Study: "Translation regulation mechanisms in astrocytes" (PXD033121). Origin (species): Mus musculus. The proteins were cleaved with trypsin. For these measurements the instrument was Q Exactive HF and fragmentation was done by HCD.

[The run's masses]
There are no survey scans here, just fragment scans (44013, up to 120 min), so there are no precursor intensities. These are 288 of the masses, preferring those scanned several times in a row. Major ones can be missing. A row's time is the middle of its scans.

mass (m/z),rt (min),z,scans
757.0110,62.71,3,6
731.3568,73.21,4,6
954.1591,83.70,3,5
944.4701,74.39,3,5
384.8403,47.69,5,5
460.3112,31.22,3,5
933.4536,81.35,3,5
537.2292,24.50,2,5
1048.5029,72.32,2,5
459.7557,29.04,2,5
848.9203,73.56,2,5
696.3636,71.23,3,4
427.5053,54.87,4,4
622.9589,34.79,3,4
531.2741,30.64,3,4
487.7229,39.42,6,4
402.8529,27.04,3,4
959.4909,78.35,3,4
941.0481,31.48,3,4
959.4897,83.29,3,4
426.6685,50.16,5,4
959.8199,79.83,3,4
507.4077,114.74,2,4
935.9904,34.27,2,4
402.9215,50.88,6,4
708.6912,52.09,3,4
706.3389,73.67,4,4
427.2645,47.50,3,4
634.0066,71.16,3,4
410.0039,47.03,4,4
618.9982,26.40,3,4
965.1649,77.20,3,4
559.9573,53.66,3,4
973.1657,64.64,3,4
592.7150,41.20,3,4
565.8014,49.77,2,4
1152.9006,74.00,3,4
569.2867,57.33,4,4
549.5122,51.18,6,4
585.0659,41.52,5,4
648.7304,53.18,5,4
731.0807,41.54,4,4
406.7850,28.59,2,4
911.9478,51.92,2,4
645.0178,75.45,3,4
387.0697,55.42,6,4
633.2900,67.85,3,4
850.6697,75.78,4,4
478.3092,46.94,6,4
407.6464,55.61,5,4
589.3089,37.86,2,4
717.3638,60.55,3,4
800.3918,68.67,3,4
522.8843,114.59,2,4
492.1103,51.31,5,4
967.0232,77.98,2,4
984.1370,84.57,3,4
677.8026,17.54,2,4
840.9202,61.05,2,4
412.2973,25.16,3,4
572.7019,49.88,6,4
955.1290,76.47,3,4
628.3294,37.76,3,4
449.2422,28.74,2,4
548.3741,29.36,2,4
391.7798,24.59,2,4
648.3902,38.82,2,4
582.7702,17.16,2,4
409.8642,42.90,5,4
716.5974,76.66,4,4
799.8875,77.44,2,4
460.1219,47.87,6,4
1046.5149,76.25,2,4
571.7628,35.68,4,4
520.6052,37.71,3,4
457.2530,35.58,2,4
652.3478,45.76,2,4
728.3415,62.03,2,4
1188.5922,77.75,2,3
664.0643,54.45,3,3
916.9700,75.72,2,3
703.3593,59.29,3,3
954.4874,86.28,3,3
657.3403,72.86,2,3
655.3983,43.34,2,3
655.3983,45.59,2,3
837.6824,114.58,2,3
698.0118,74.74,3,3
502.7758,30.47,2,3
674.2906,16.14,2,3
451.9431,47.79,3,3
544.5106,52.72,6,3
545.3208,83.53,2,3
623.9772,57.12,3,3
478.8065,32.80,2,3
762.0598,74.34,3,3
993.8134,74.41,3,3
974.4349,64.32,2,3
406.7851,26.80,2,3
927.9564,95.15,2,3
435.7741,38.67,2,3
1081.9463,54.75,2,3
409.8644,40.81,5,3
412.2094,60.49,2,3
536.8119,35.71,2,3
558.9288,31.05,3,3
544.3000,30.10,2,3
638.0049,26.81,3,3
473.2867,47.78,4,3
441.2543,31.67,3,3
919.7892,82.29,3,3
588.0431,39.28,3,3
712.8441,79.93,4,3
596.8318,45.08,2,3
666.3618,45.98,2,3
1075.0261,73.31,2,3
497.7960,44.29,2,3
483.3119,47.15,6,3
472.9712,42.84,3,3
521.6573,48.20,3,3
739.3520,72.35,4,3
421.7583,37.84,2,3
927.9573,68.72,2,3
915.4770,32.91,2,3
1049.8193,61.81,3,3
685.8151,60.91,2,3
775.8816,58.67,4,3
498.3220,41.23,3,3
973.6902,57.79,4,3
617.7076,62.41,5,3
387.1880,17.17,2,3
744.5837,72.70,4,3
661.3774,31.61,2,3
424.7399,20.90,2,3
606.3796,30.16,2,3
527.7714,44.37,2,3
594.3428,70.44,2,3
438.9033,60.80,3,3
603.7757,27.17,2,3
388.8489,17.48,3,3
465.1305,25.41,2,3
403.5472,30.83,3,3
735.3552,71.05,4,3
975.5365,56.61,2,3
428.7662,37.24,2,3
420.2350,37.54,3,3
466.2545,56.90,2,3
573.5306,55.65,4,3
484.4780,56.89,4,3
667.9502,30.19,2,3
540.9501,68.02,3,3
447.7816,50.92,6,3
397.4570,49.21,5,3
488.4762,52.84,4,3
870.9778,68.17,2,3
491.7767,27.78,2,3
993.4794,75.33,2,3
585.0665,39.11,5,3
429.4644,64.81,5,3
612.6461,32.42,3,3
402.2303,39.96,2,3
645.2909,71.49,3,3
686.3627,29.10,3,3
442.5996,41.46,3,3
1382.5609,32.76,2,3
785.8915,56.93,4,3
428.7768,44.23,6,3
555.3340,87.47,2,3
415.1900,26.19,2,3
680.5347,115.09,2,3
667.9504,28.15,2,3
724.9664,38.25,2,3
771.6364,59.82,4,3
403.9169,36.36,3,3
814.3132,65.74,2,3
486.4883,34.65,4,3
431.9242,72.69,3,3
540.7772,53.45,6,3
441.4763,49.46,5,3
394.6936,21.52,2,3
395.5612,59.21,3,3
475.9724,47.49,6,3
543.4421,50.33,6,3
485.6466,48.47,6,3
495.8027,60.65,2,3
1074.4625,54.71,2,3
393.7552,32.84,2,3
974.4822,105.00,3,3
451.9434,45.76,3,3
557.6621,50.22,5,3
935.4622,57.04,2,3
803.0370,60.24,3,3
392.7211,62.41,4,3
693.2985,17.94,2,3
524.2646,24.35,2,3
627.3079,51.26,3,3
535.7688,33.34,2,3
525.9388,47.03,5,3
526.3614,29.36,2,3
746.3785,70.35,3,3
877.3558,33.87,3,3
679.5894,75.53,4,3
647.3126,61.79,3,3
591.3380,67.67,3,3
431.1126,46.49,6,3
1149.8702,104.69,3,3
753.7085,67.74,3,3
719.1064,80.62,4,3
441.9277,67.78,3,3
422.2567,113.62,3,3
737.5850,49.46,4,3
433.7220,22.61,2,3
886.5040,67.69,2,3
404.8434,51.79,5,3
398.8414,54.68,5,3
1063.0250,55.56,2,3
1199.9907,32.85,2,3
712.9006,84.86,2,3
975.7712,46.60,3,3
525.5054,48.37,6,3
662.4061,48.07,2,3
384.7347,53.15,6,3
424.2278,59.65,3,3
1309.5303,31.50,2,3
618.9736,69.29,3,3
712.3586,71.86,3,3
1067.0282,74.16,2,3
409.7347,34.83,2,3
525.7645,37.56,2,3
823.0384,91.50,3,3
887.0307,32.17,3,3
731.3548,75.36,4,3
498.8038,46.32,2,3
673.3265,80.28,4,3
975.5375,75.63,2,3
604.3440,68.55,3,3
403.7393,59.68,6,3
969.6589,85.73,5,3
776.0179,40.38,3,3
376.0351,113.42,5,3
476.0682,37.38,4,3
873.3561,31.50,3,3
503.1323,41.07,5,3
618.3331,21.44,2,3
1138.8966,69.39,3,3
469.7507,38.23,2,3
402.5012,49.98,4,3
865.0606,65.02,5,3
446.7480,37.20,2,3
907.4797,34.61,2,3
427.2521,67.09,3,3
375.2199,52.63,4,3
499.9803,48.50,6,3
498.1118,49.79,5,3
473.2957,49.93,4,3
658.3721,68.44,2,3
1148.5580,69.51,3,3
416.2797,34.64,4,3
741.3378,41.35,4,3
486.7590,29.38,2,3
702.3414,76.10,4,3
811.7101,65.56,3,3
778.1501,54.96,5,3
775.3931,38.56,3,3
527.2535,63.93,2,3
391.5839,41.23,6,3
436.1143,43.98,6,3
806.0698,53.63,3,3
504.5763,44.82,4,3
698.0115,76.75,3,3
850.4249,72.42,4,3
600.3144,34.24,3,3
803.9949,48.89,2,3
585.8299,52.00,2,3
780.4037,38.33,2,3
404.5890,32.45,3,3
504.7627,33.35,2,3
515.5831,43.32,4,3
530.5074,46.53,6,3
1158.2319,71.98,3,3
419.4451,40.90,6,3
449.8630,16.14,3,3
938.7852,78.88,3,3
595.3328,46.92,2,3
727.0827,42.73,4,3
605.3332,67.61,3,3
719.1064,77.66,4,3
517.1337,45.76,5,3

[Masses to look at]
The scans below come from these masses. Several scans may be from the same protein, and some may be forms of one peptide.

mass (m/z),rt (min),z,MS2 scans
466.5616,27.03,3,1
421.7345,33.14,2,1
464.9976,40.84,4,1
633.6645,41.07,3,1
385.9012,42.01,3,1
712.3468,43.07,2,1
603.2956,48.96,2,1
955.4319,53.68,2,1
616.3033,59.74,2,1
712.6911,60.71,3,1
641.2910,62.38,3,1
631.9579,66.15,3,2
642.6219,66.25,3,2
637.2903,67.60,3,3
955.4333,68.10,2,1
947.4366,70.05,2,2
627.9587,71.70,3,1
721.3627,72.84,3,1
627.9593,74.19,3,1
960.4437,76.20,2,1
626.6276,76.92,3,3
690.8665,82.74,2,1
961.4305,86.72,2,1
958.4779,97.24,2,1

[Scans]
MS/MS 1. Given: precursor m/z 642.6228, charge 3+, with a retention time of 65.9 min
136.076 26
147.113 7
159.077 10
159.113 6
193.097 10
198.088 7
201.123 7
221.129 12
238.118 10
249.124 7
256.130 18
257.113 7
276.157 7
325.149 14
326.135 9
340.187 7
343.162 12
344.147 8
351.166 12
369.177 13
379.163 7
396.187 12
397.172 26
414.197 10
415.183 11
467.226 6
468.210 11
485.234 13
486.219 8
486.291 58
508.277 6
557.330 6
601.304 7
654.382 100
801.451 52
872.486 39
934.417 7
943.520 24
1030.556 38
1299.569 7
Leading candidate: ASGYTFTTYWM(+15.99)HW(+31.99)VK
Confidence: speculative
From: ScFv 6H8 protein (scFv 6H8, Q7TQM2), if the peptide is right
Ion assignments: 136.08 = Y immonium | 147.11 = y1 | 159.08 = b2 | 198.09 = b3-18 | 351.17 = a4 | 379.16 = b4 | 601.30 = y4 | 934.42 = y6 | 1299.57 = y9

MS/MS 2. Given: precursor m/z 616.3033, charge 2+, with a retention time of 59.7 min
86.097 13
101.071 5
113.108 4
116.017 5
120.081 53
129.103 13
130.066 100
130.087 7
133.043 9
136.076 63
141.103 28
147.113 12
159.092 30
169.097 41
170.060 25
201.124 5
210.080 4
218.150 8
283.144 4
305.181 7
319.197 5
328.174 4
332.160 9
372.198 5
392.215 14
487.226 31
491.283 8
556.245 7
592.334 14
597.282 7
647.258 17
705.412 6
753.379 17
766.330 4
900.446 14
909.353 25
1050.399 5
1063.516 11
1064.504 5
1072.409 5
Leading candidate: (+26.02)-AAYFGVYDTAK
Confidence: good
From: ADP/ATP translocase 1 (Slc25a4, P48962)
Ion assignments: 120.08 = F immonium | 129.10 = y1-18 | 130.09 = y1-17 | 136.08 = Y immonium | 141.10 = a2 | 147.11 = y1 | 169.10 = b2 | 201.12 = y2-17 | 218.15 = y2 | 319.20 = y3 | 332.16 = b3 | 597.28 = y5 | 753.38 = y7 | 900.45 = y8 | 1063.52 = y9

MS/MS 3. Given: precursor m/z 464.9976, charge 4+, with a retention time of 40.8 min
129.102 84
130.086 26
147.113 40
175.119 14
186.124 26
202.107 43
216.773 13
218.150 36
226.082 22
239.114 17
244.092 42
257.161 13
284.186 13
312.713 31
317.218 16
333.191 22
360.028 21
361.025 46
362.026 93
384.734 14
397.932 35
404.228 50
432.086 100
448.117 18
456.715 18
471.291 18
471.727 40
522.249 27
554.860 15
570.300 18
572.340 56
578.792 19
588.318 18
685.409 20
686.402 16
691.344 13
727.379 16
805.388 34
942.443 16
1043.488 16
Leading candidate: AGKFPSLLTHNENMVAK
Confidence: firm
From: Large ribosomal subunit protein uL1 (Rpl10a, P53026)
Ion assignments: 129.10 = y1-18 | 130.09 = y1-17 | 147.11 = y1 | 218.15 = y2 | 257.16 = b3 | 317.22 = y3 | 333.19 = GKF internal | 404.23 = b4 | 471.73 = y8^2 | 522.25 = y9^2 | 570.30 = b6-18 | 578.79 = y10^2 | 588.32 = b6 | 691.34 = y6 | 727.38 = y13^2 | 805.39 = y7 | 942.44 = y8 | 1043.49 = y9

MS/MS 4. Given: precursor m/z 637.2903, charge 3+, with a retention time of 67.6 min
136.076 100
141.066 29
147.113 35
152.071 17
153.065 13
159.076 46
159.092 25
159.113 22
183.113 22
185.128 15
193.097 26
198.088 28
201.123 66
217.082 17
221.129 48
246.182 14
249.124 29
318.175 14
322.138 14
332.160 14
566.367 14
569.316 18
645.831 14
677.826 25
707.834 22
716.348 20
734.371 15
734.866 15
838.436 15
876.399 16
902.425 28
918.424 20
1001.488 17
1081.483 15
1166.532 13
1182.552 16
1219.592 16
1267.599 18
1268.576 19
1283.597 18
Leading candidate: TSGYTFTSYWM(+15.99)HWVK
Confidence: good
From: Immunoglobulin heavy variable V1-5 (Ighv1-5, A0A0A6YWG2)
Ion assignments: 136.08 = Y immonium | 147.11 = y1 | 159.09 = W immonium | 246.18 = y2 | 322.14 = GYT internal | 569.32 = y4 | 716.35 = y5 | 838.44 = y6-64 | 902.43 = y6 | 1001.49 = y7-64

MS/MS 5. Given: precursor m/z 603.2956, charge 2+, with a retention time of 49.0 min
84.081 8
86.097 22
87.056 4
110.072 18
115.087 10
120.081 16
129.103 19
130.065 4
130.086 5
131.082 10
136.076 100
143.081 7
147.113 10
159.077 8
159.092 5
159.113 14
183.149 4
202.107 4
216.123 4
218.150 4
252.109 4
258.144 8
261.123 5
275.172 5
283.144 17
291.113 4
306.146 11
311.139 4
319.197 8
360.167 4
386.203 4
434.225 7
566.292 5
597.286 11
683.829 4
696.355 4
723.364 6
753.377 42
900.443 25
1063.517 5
Relative to scan 2, this peptide measures about 26.02 Da lighter. Recurring here: that scan's y1, y2, y3, y5, y7, y8 and y9. Moved by the same mass: that scan's b2 to 143.08, b3 to 306.15.
Leading candidate: AAYFGVYDTAK
Confidence: firm
From: ADP/ATP translocase 1 (Slc25a4, P48962)
Ion assignments: 84.08 = K-17 immonium | 115.09 = a2 | 120.08 = F immonium | 129.10 = y1-18 | 130.09 = y1-17 | 136.08 = Y immonium | 143.08 = b2 | 147.11 = y1 | 218.15 = y2 | 283.14 = YF-28 internal | 306.15 = b3 | 311.14 = YF internal | 319.20 = y3 | 434.23 = y4 | 597.29 = y5 | 696.36 = y6 | 753.38 = y7 | 900.44 = y8 | 1063.52 = y9

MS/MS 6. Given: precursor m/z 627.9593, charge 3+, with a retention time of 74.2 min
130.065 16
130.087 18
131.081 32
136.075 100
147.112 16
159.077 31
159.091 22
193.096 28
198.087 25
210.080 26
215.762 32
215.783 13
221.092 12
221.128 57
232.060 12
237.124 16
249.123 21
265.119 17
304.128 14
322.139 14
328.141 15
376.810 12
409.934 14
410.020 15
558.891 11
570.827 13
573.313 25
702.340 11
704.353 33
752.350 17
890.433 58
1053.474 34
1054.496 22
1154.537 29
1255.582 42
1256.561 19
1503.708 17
Leading candidate: ASGYTFTTYWMHW(+3.99)VK
Confidence: good
From: ScFv 6H8 protein (scFv 6H8, Q7TQM2)
Ion assignments: 130.09 = y1-17 | 131.08 = a2 | 136.08 = Y immonium | 147.11 = y1 | 159.08 = b2 | 159.09 = W immonium | 193.10 = GY-28 internal | 198.09 = b3-18 | 221.09 = GY internal | 221.13 = TF-28 internal | 237.12 = YT-28 internal | 249.12 = TF internal | 265.12 = YT internal | 304.13 = GYT-18 internal | 322.14 = GYT internal | 328.14 = HW(+3.99) internal | 573.31 = y4 | 704.35 = y5 | 752.35 = y11^2 | 890.43 = y6 | 1154.54 = y8 | 1255.58 = y9 | 1503.71 = y11

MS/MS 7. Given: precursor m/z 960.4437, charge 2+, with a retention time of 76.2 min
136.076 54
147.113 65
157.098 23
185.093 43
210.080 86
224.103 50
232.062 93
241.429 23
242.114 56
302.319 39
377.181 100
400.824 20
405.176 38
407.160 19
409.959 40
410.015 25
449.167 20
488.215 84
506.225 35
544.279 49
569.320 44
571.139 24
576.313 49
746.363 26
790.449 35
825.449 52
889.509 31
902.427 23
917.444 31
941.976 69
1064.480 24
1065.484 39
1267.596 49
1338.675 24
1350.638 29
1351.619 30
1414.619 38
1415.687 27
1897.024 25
Leading candidate: (+26.02)-ASGYTFTTYWM(+15.99)HWVK
Confidence: good
Not ruled out: (+26.02)-ASGYTFTTYW(+15.99)MHWVK, speculative
From: ScFv 6H8 protein (scFv 6H8, Q7TQM2)
Ion assignments for the first candidate: 136.08 = Y immonium | 147.11 = y1 | 157.10 = a2 | 185.09 = b2 | 224.10 = b3-18 | 242.11 = b3 | 377.18 = a4 | 405.18 = b4 | 488.22 = b5-18 | 506.23 = b5 | 569.32 = y4 | 902.43 = y6 | 1267.60 = y9

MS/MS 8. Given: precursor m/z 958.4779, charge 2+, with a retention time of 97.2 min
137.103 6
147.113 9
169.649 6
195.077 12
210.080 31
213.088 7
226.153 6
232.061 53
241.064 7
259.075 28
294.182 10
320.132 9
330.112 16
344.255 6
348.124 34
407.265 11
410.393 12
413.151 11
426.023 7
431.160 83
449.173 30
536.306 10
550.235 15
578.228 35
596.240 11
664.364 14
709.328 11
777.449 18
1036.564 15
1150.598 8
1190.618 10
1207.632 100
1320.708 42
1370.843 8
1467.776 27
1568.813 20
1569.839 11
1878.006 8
Leading candidate: (+26.02)-M(+15.99)SSTFIGNSTAIQELFK
Confidence: good
From: Tubulin beta-3 chain (Tubb3, Q9ERD7)
Ion assignments: 147.11 = y1 | 294.18 = y2 | 320.13 = a3 | 330.11 = b3-18 | 348.12 = b3 | 407.27 = y3 | 431.16 = b4-18 | 449.17 = b4 | 536.31 = y4 | 578.23 = b5-18 | 596.24 = b5 | 664.36 = y5 | 709.33 = b6 | 777.45 = y6 | 1036.56 = y9 | 1150.60 = y10 | 1190.62 = y11-17 | 1207.63 = y11 | 1320.71 = y12 | 1467.78 = y13 | 1568.81 = y14

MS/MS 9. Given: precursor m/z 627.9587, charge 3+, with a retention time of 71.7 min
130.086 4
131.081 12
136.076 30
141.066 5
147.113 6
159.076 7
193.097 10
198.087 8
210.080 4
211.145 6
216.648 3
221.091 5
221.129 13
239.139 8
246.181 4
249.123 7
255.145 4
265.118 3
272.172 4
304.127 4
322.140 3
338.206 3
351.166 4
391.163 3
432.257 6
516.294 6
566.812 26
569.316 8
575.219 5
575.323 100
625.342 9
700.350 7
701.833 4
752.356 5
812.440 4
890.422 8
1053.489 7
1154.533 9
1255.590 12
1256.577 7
The same precursor as scan 6, but 2 min earlier. A modification may sit on another residue here, which would move the fragments between the two sites. Recurring here: scan 6's b2, y1, y6, y8, y9 and y11^2.
Leading candidate: ASGYTFTTYW(+3.99)MHWVK
Confidence: good
From: ScFv 6H8 protein (scFv 6H8, Q7TQM2)
Ion assignments: 130.09 = y1-17 | 131.08 = a2 | 136.08 = Y immonium | 141.07 = b2-18 | 147.11 = y1 | 159.08 = b2 | 198.09 = b3-18 | 246.18 = y2 | 304.13 = GYT-18 internal | 322.14 = GYT internal | 432.26 = y3 | 569.32 = y4 | 700.35 = y5 | 701.83 = y10^2 | 752.36 = y11^2 | 890.42 = y6 | 1053.49 = y7 | 1154.53 = y8 | 1255.59 = y9

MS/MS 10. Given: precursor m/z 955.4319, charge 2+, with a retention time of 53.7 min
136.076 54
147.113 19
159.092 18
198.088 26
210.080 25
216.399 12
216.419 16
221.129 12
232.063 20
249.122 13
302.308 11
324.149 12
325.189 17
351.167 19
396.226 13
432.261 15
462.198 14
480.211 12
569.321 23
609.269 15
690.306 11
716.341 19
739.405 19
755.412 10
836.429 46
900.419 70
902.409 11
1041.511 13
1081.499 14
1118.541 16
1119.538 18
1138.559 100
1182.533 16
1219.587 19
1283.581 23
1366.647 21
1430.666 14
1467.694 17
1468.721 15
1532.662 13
Same neutral mass as scan 4, in a different charge state, but 14 min earlier. Recurring here: that scan's y1, y4 and y5.
Leading candidate: TSGYTFTSYWM(+15.99)HWVK
Confidence: good
From: Immunoglobulin heavy variable V1-5 (Ighv1-5, A0A0A6YWG2)
Ion assignments: 136.08 = Y immonium | 147.11 = y1 | 159.09 = W immonium | 432.26 = y3 | 569.32 = y4 | 716.34 = y5

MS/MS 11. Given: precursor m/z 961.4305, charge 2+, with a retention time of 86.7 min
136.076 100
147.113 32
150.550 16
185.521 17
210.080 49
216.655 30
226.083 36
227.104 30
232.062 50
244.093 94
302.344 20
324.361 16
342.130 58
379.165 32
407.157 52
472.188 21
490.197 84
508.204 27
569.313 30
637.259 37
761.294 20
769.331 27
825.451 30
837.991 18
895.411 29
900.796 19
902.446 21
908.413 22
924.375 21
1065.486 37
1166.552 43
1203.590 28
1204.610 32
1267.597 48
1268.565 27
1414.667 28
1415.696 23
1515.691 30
Relative to scan 7, this peptide measures about 1.97 Da heavier. Shared peaks include that scan's y1, y4, y6 and y9. Shifted by that mass: scan 7's b3 to 244.09, b4 to 407.16, b5 to 508.20.
Leading candidate: (+27.99)-ASGYTFTTYWM(+15.99)HWVK
Confidence: good
From: ScFv 6H8 protein (scFv 6H8, Q7TQM2)
Ion assignments: 136.08 = Y immonium | 147.11 = y1 | 226.08 = b3-18 | 244.09 = b3 | 379.17 = a4 | 407.16 = b4 | 490.20 = b5-18 | 508.20 = b5 | 569.31 = y4 | 637.26 = b6-18 | 902.45 = y6 | 1065.49 = y7 | 1166.55 = y8 | 1203.59 = y9-64 | 1267.60 = y9 | 1414.67 = y10 | 1515.69 = y11

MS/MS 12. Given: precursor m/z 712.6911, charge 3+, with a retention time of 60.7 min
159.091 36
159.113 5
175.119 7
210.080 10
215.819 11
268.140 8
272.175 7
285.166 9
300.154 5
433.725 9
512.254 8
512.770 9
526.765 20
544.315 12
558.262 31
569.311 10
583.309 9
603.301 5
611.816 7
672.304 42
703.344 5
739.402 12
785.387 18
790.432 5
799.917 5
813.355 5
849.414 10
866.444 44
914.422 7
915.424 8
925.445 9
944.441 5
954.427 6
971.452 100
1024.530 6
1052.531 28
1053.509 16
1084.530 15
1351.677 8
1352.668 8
Leading candidate: QRPGQGLEWIGEINPNDGR
Confidence: firm
From: Ig heavy chain V region TEPC 1017 (P03980)
Ion assignments: 159.09 = W immonium | 175.12 = y1 | 268.14 = b2-17 | 285.17 = b2 | 300.15 = GLE internal | 433.73 = b8^2 | 526.77 = b9^2 | 558.26 = y5 | 583.31 = b10^2 | 603.30 = b11-17^2 | 611.82 = b11^2 | 672.30 = y6 | 785.39 = y7 | 849.41 = y15^2 | 866.44 = b8 | 914.42 = y8 | 944.44 = b17-17^2 | 954.43 = y9-17 | 971.45 = y9 | 1024.53 = a9 | 1052.53 = b9 | 1084.53 = y10 | 1351.68 = b12

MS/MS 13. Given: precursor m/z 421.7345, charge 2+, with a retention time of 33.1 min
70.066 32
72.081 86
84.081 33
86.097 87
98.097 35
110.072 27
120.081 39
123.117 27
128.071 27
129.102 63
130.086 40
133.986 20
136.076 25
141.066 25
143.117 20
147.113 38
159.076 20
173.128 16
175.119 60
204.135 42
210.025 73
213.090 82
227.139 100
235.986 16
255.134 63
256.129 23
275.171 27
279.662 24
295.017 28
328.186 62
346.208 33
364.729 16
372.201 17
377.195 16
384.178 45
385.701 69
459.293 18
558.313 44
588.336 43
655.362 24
Leading candidate: (+26.02)-VEEIAAGK
Confidence: good
From: Large ribosomal subunit protein eL20 (Rpl18a, P62717)
Ion assignments: 72.08 = V immonium | 84.08 = K-17 immonium | 86.10 = L/I immonium | 98.10 = a1 | 129.10 = y1-18 | 130.09 = y1-17 | 147.11 = y1 | 204.14 = y2 | 227.14 = a2 | 255.13 = b2 | 275.17 = y3 | 346.21 = y4 | 384.18 = b3 | 459.29 = y5 | 588.34 = y6

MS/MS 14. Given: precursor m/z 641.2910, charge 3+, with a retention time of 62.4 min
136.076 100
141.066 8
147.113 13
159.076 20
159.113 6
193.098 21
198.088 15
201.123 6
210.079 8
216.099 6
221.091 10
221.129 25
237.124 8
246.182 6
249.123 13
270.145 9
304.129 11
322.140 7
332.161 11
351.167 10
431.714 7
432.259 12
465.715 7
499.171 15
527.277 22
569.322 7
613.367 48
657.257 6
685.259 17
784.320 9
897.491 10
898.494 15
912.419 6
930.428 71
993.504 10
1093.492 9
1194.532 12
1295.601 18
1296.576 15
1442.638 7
Leading candidate: unassigned

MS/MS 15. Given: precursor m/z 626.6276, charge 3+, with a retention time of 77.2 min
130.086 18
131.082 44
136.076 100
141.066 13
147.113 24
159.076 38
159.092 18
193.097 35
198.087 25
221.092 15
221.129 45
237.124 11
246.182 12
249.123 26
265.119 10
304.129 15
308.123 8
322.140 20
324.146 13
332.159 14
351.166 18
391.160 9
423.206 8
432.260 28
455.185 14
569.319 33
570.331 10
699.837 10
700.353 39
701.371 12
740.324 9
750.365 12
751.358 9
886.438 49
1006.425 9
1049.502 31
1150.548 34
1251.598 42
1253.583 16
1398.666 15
Compared with scan 9, this peptide measures about 3.99 Da lighter. The peaks in common include scan 9's b2, y1, y2, y3, y4 and y5. Shifted by that mass, divided by the ion's charge: scan 9's y6 to 886.44, y7 to 1049.50, y8 to 1150.55, y9 to 1251.60, y10^2 to 699.84.
Leading candidate: ASGYTFTTYWMHWVK
Confidence: firm
From: ScFv 6H8 protein (scFv 6H8, Q7TQM2)
Ion assignments: 130.09 = y1-17 | 131.08 = a2 | 136.08 = Y immonium | 141.07 = b2-18 | 147.11 = y1 | 159.08 = b2 | 159.09 = W immonium | 193.10 = GY-28 internal | 198.09 = b3-18 | 221.09 = GY internal | 221.13 = TF-28 internal | 237.12 = YT-28 internal | 246.18 = y2 | 249.12 = TF internal | 265.12 = YT internal | 304.13 = GYT-18 internal | 308.12 = SGY internal | 322.14 = GYT internal | 324.15 = HW internal | 432.26 = y3 | 455.19 = WMH internal | 569.32 = y4 | 699.84 = y10^2 | 700.35 = y5 | 750.37 = y11^2 | 886.44 = y6 | 1049.50 = y7 | 1150.55 = y8 | 1251.60 = y9 | 1398.67 = y10

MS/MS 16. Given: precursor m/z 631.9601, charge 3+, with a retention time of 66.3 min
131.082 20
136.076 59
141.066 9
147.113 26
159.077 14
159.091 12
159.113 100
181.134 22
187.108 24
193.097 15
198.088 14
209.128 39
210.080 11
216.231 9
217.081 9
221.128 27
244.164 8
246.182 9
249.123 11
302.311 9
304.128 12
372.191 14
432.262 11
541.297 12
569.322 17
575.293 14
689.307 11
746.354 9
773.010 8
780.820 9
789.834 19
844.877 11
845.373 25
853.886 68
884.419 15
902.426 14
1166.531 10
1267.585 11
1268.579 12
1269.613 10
Relative to scan 15, this peptide measures about 16.00 Da heavier. The peaks in common include that scan's b2, y1, y2, y3 and y4. Moved by the same mass: that scan's y6 to 902.43, y9 to 1267.59.
Leading candidate: ASGYTFTTYWM(+15.99)HWVK
Confidence: fair
Not ruled out: ASGYTFTTYW(+15.99)MHWVK, speculative
From: ScFv 6H8 protein (scFv 6H8, Q7TQM2), if the peptide is right
Ion assignments for the first candidate: 131.08 = a2 | 136.08 = Y immonium | 141.07 = b2-18 | 147.11 = y1 | 159.08 = b2 | 159.09 = W immonium | 198.09 = b3-18 | 246.18 = y2 | 432.26 = y3 | 569.32 = y4 | 902.43 = y6 | 1267.59 = y9 | 1268.58 = y9 isotope

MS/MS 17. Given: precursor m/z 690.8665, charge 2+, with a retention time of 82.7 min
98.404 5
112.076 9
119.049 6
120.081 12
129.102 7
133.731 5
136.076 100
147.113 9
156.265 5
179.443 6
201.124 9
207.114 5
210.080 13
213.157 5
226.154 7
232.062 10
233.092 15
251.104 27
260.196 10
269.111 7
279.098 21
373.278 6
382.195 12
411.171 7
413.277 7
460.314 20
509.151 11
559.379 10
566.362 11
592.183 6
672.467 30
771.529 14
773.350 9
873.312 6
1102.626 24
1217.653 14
Leading candidate: YDDDTVLVSLLK
Confidence: firm
From: Ubiquitin-like modifier-activating enzyme ATG7 (Atg7, Q9D906)
Ion assignments: 129.10 = y1-18 | 136.08 = Y immonium | 147.11 = y1 | 201.12 = TV internal | 213.16 = VL internal | 251.10 = a2 | 260.20 = y2 | 279.10 = b2 | 373.28 = y3 | 413.28 = TVLV internal | 460.31 = y4 | 509.15 = b4 | 559.38 = y5 | 592.18 = b5-18 | 672.47 = y6 | 771.53 = y7 | 1102.63 = y10 | 1217.65 = y11

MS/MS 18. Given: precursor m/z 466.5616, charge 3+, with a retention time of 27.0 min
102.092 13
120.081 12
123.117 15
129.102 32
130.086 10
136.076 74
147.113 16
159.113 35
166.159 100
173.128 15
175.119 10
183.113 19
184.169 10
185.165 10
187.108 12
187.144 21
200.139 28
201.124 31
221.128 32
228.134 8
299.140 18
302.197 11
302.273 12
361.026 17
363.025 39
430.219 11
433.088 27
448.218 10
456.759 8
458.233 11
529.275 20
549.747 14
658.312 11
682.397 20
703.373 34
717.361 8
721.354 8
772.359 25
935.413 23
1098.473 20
Leading candidate: ISVYYNEASSHK
Confidence: firm
From: Tubulin beta-3 chain (Tubb3, Q9ERD7)
Ion assignments: 129.10 = y1-18 | 130.09 = y1-17 | 136.08 = Y immonium | 147.11 = y1 | 173.13 = a2 | 183.11 = b2-18 | 201.12 = b2 | 458.23 = y4 | 529.28 = y5 | 549.75 = y9^2 | 658.31 = y6 | 772.36 = y7 | 935.41 = y8 | 1098.47 = y9

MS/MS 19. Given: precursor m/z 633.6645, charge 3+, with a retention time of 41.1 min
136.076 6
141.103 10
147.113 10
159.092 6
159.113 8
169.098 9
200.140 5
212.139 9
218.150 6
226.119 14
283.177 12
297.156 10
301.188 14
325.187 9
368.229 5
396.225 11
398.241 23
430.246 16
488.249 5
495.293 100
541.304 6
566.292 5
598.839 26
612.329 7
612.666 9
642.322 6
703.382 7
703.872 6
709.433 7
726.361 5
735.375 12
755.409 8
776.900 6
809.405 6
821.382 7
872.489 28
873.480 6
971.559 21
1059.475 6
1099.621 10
Leading candidate: (+26.02)-AGKFPSLLTHNENM(+15.99)VAK
Confidence: speculative
From: Large ribosomal subunit protein uL1 (Rpl10a, P53026), if the peptide is right
Ion assignments: 147.11 = y1 | 159.11 = y3^2 | 200.14 = y2-18 | 218.15 = y2 | 283.18 = b3 | 430.25 = b4 | 612.33 = prec-64^3 | 612.67 = prec-64^3 isotope | 735.38 = y13^2 | 821.38 = y7

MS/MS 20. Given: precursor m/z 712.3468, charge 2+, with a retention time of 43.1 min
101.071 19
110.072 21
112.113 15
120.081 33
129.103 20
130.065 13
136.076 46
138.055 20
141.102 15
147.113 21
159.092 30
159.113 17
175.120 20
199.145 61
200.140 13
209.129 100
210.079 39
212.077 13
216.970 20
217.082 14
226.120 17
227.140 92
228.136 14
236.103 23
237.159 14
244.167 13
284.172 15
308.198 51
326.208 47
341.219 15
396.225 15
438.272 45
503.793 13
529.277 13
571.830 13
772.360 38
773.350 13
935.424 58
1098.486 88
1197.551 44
Against scan 18, this peptide measures about 26.02 Da heavier. Shared peaks include that scan's y1, y5, y7, y8 and y9. Shifted by that mass: that scan's b2 to 227.14.
Leading candidate: (+26.02)-ISVYYNEASSHK
Confidence: fair
From: Tubulin beta-3 chain (Tubb3, Q9ERD7), if the peptide is right
Ion assignments: 110.07 = H immonium | 112.11 = a1 | 129.10 = y1-18 | 136.08 = Y immonium | 147.11 = y1 | 199.15 = a2 | 209.13 = b2-18 | 227.14 = b2 | 284.17 = y2 | 308.20 = b3-18 | 326.21 = b3 | 529.28 = y5 | 772.36 = y7 | 935.42 = y8 | 1098.49 = y9 | 1197.55 = y10

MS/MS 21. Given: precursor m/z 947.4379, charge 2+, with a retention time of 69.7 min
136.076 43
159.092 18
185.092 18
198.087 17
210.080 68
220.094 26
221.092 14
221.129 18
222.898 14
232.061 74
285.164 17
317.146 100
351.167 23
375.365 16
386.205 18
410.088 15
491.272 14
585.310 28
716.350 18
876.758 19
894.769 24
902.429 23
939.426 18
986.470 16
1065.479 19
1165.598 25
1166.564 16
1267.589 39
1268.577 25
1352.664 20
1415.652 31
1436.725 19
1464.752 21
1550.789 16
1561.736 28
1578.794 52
Leading candidate: ASGYTFTTYWMHW(+15.99)VK
Confidence: speculative
Not ruled out: ASGYTFTTYWMH(+15.99)WVK, speculative
From: ScFv 6H8 protein (scFv 6H8, Q7TQM2), if the peptide is right
Ion assignments for the first candidate: 136.08 = Y immonium | 159.09 = W immonium | 198.09 = b3-18 | 585.31 = y4 | 716.35 = y5 | 902.43 = y6 | 1065.48 = y7 | 1267.59 = y9

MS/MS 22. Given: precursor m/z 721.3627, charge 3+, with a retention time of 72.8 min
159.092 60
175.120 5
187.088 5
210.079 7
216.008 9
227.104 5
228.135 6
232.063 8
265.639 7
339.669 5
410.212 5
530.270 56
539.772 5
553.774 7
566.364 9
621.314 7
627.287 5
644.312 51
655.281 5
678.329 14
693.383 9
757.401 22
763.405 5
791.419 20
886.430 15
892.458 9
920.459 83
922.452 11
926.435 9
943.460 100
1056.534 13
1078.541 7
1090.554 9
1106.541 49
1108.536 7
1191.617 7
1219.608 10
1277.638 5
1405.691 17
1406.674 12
Leading candidate: no peptide assigned

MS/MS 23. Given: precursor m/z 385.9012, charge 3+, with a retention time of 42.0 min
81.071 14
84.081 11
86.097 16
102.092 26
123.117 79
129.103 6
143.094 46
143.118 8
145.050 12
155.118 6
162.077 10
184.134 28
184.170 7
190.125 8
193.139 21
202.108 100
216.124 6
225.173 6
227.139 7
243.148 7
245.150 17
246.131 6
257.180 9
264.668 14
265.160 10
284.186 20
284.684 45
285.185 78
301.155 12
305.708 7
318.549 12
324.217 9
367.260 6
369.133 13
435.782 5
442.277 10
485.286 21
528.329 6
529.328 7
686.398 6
Leading candidate: no peptide assigned

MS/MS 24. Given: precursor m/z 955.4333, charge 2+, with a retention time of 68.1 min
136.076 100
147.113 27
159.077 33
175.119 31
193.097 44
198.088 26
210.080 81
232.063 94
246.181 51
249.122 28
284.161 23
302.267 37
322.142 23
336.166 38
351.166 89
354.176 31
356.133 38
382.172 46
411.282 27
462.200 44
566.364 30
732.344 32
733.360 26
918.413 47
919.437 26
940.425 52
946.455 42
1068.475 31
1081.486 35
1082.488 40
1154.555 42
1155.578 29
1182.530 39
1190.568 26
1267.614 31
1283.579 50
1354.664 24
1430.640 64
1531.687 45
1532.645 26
Leading candidate: ASGYTFTTYWM(+15.99)HW(+15.99)VK
Confidence: tentative
Not ruled out: ASGYTFTTYWM(+15.99)H(+15.99)WVK, speculative
From: ScFv 6H8 protein (scFv 6H8, Q7TQM2), if the peptide is right
Ion assignments for the first candidate: 136.08 = Y immonium | 147.11 = y1 | 159.08 = b2 | 198.09 = b3-18 | 246.18 = y2 | 462.20 = b5-18 | 732.34 = y5 | 918.41 = y6 | 1081.49 = y7 | 1082.49 = y7 isotope | 1182.53 = y8 | 1283.58 = y9 | 1430.64 = y10 | 1531.69 = y11

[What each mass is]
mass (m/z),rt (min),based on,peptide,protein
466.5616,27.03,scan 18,ISVYYNEASSHK,Tubb3
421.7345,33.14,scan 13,(+26.02)-VEEIAAGK,Rpl18a
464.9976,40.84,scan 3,AGKFPSLLTHNENMVAK,Rpl10a
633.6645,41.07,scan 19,(+26.02)-AGKFPSLLTHNENM(+15.99)VAK (only a guess),"Rpl10a, if the peptide is right"
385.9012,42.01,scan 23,not assigned,-
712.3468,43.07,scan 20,(+26.02)-ISVYYNEASSHK (uncertain),"Tubb3, if the peptide is right"
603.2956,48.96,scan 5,AAYFGVYDTAK,Slc25a4
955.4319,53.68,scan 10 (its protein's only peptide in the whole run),TSGYTFTSYWM(+15.99)HWVK,Ighv1-5 (rests on one peptide)
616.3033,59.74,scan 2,(+26.02)-AAYFGVYDTAK,Slc25a4
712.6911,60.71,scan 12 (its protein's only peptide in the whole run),QRPGQGLEWIGEINPNDGR,Ig heavy chain V region TEPC 1017 (P03980) (rests on one peptide)
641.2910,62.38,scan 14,not assigned,-
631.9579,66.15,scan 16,ASGYTFTTYWM(+15.99)HWVK (uncertain),"scFv 6H8, if the peptide is right"
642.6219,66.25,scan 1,ASGYTFTTYWM(+15.99)HW(+31.99)VK (only a guess),"scFv 6H8, if the peptide is right"
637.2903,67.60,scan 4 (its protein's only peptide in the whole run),TSGYTFTSYWM(+15.99)HWVK,Ighv1-5 (rests on one peptide)
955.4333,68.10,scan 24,ASGYTFTTYWM(+15.99)HW(+15.99)VK (only a guess),"scFv 6H8, if the peptide is right"
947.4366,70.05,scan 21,ASGYTFTTYWMHW(+15.99)VK (only a guess),"scFv 6H8, if the peptide is right"
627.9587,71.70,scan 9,ASGYTFTTYW(+3.99)MHWVK,scFv 6H8
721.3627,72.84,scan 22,not assigned,-
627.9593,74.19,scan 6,ASGYTFTTYWMHW(+3.99)VK,scFv 6H8
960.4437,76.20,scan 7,(+26.02)-ASGYTFTTYWM(+15.99)HWVK (site uncertain),scFv 6H8
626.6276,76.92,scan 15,ASGYTFTTYWMHWVK,scFv 6H8
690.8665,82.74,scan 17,YDDDTVLVSLLK,Atg7
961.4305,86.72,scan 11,(+27.99)-ASGYTFTTYWM(+15.99)HWVK,scFv 6H8
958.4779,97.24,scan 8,(+26.02)-M(+15.99)SSTFIGNSTAIQELFK,Tubb3

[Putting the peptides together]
- Scans 8 and 18: 2 peptides of Tubulin beta-3 chain (Tubb3, Q9ERD7). These scans cover residues 47-58 and 363-379 of its 450 residues. Scan 20 may belong here too.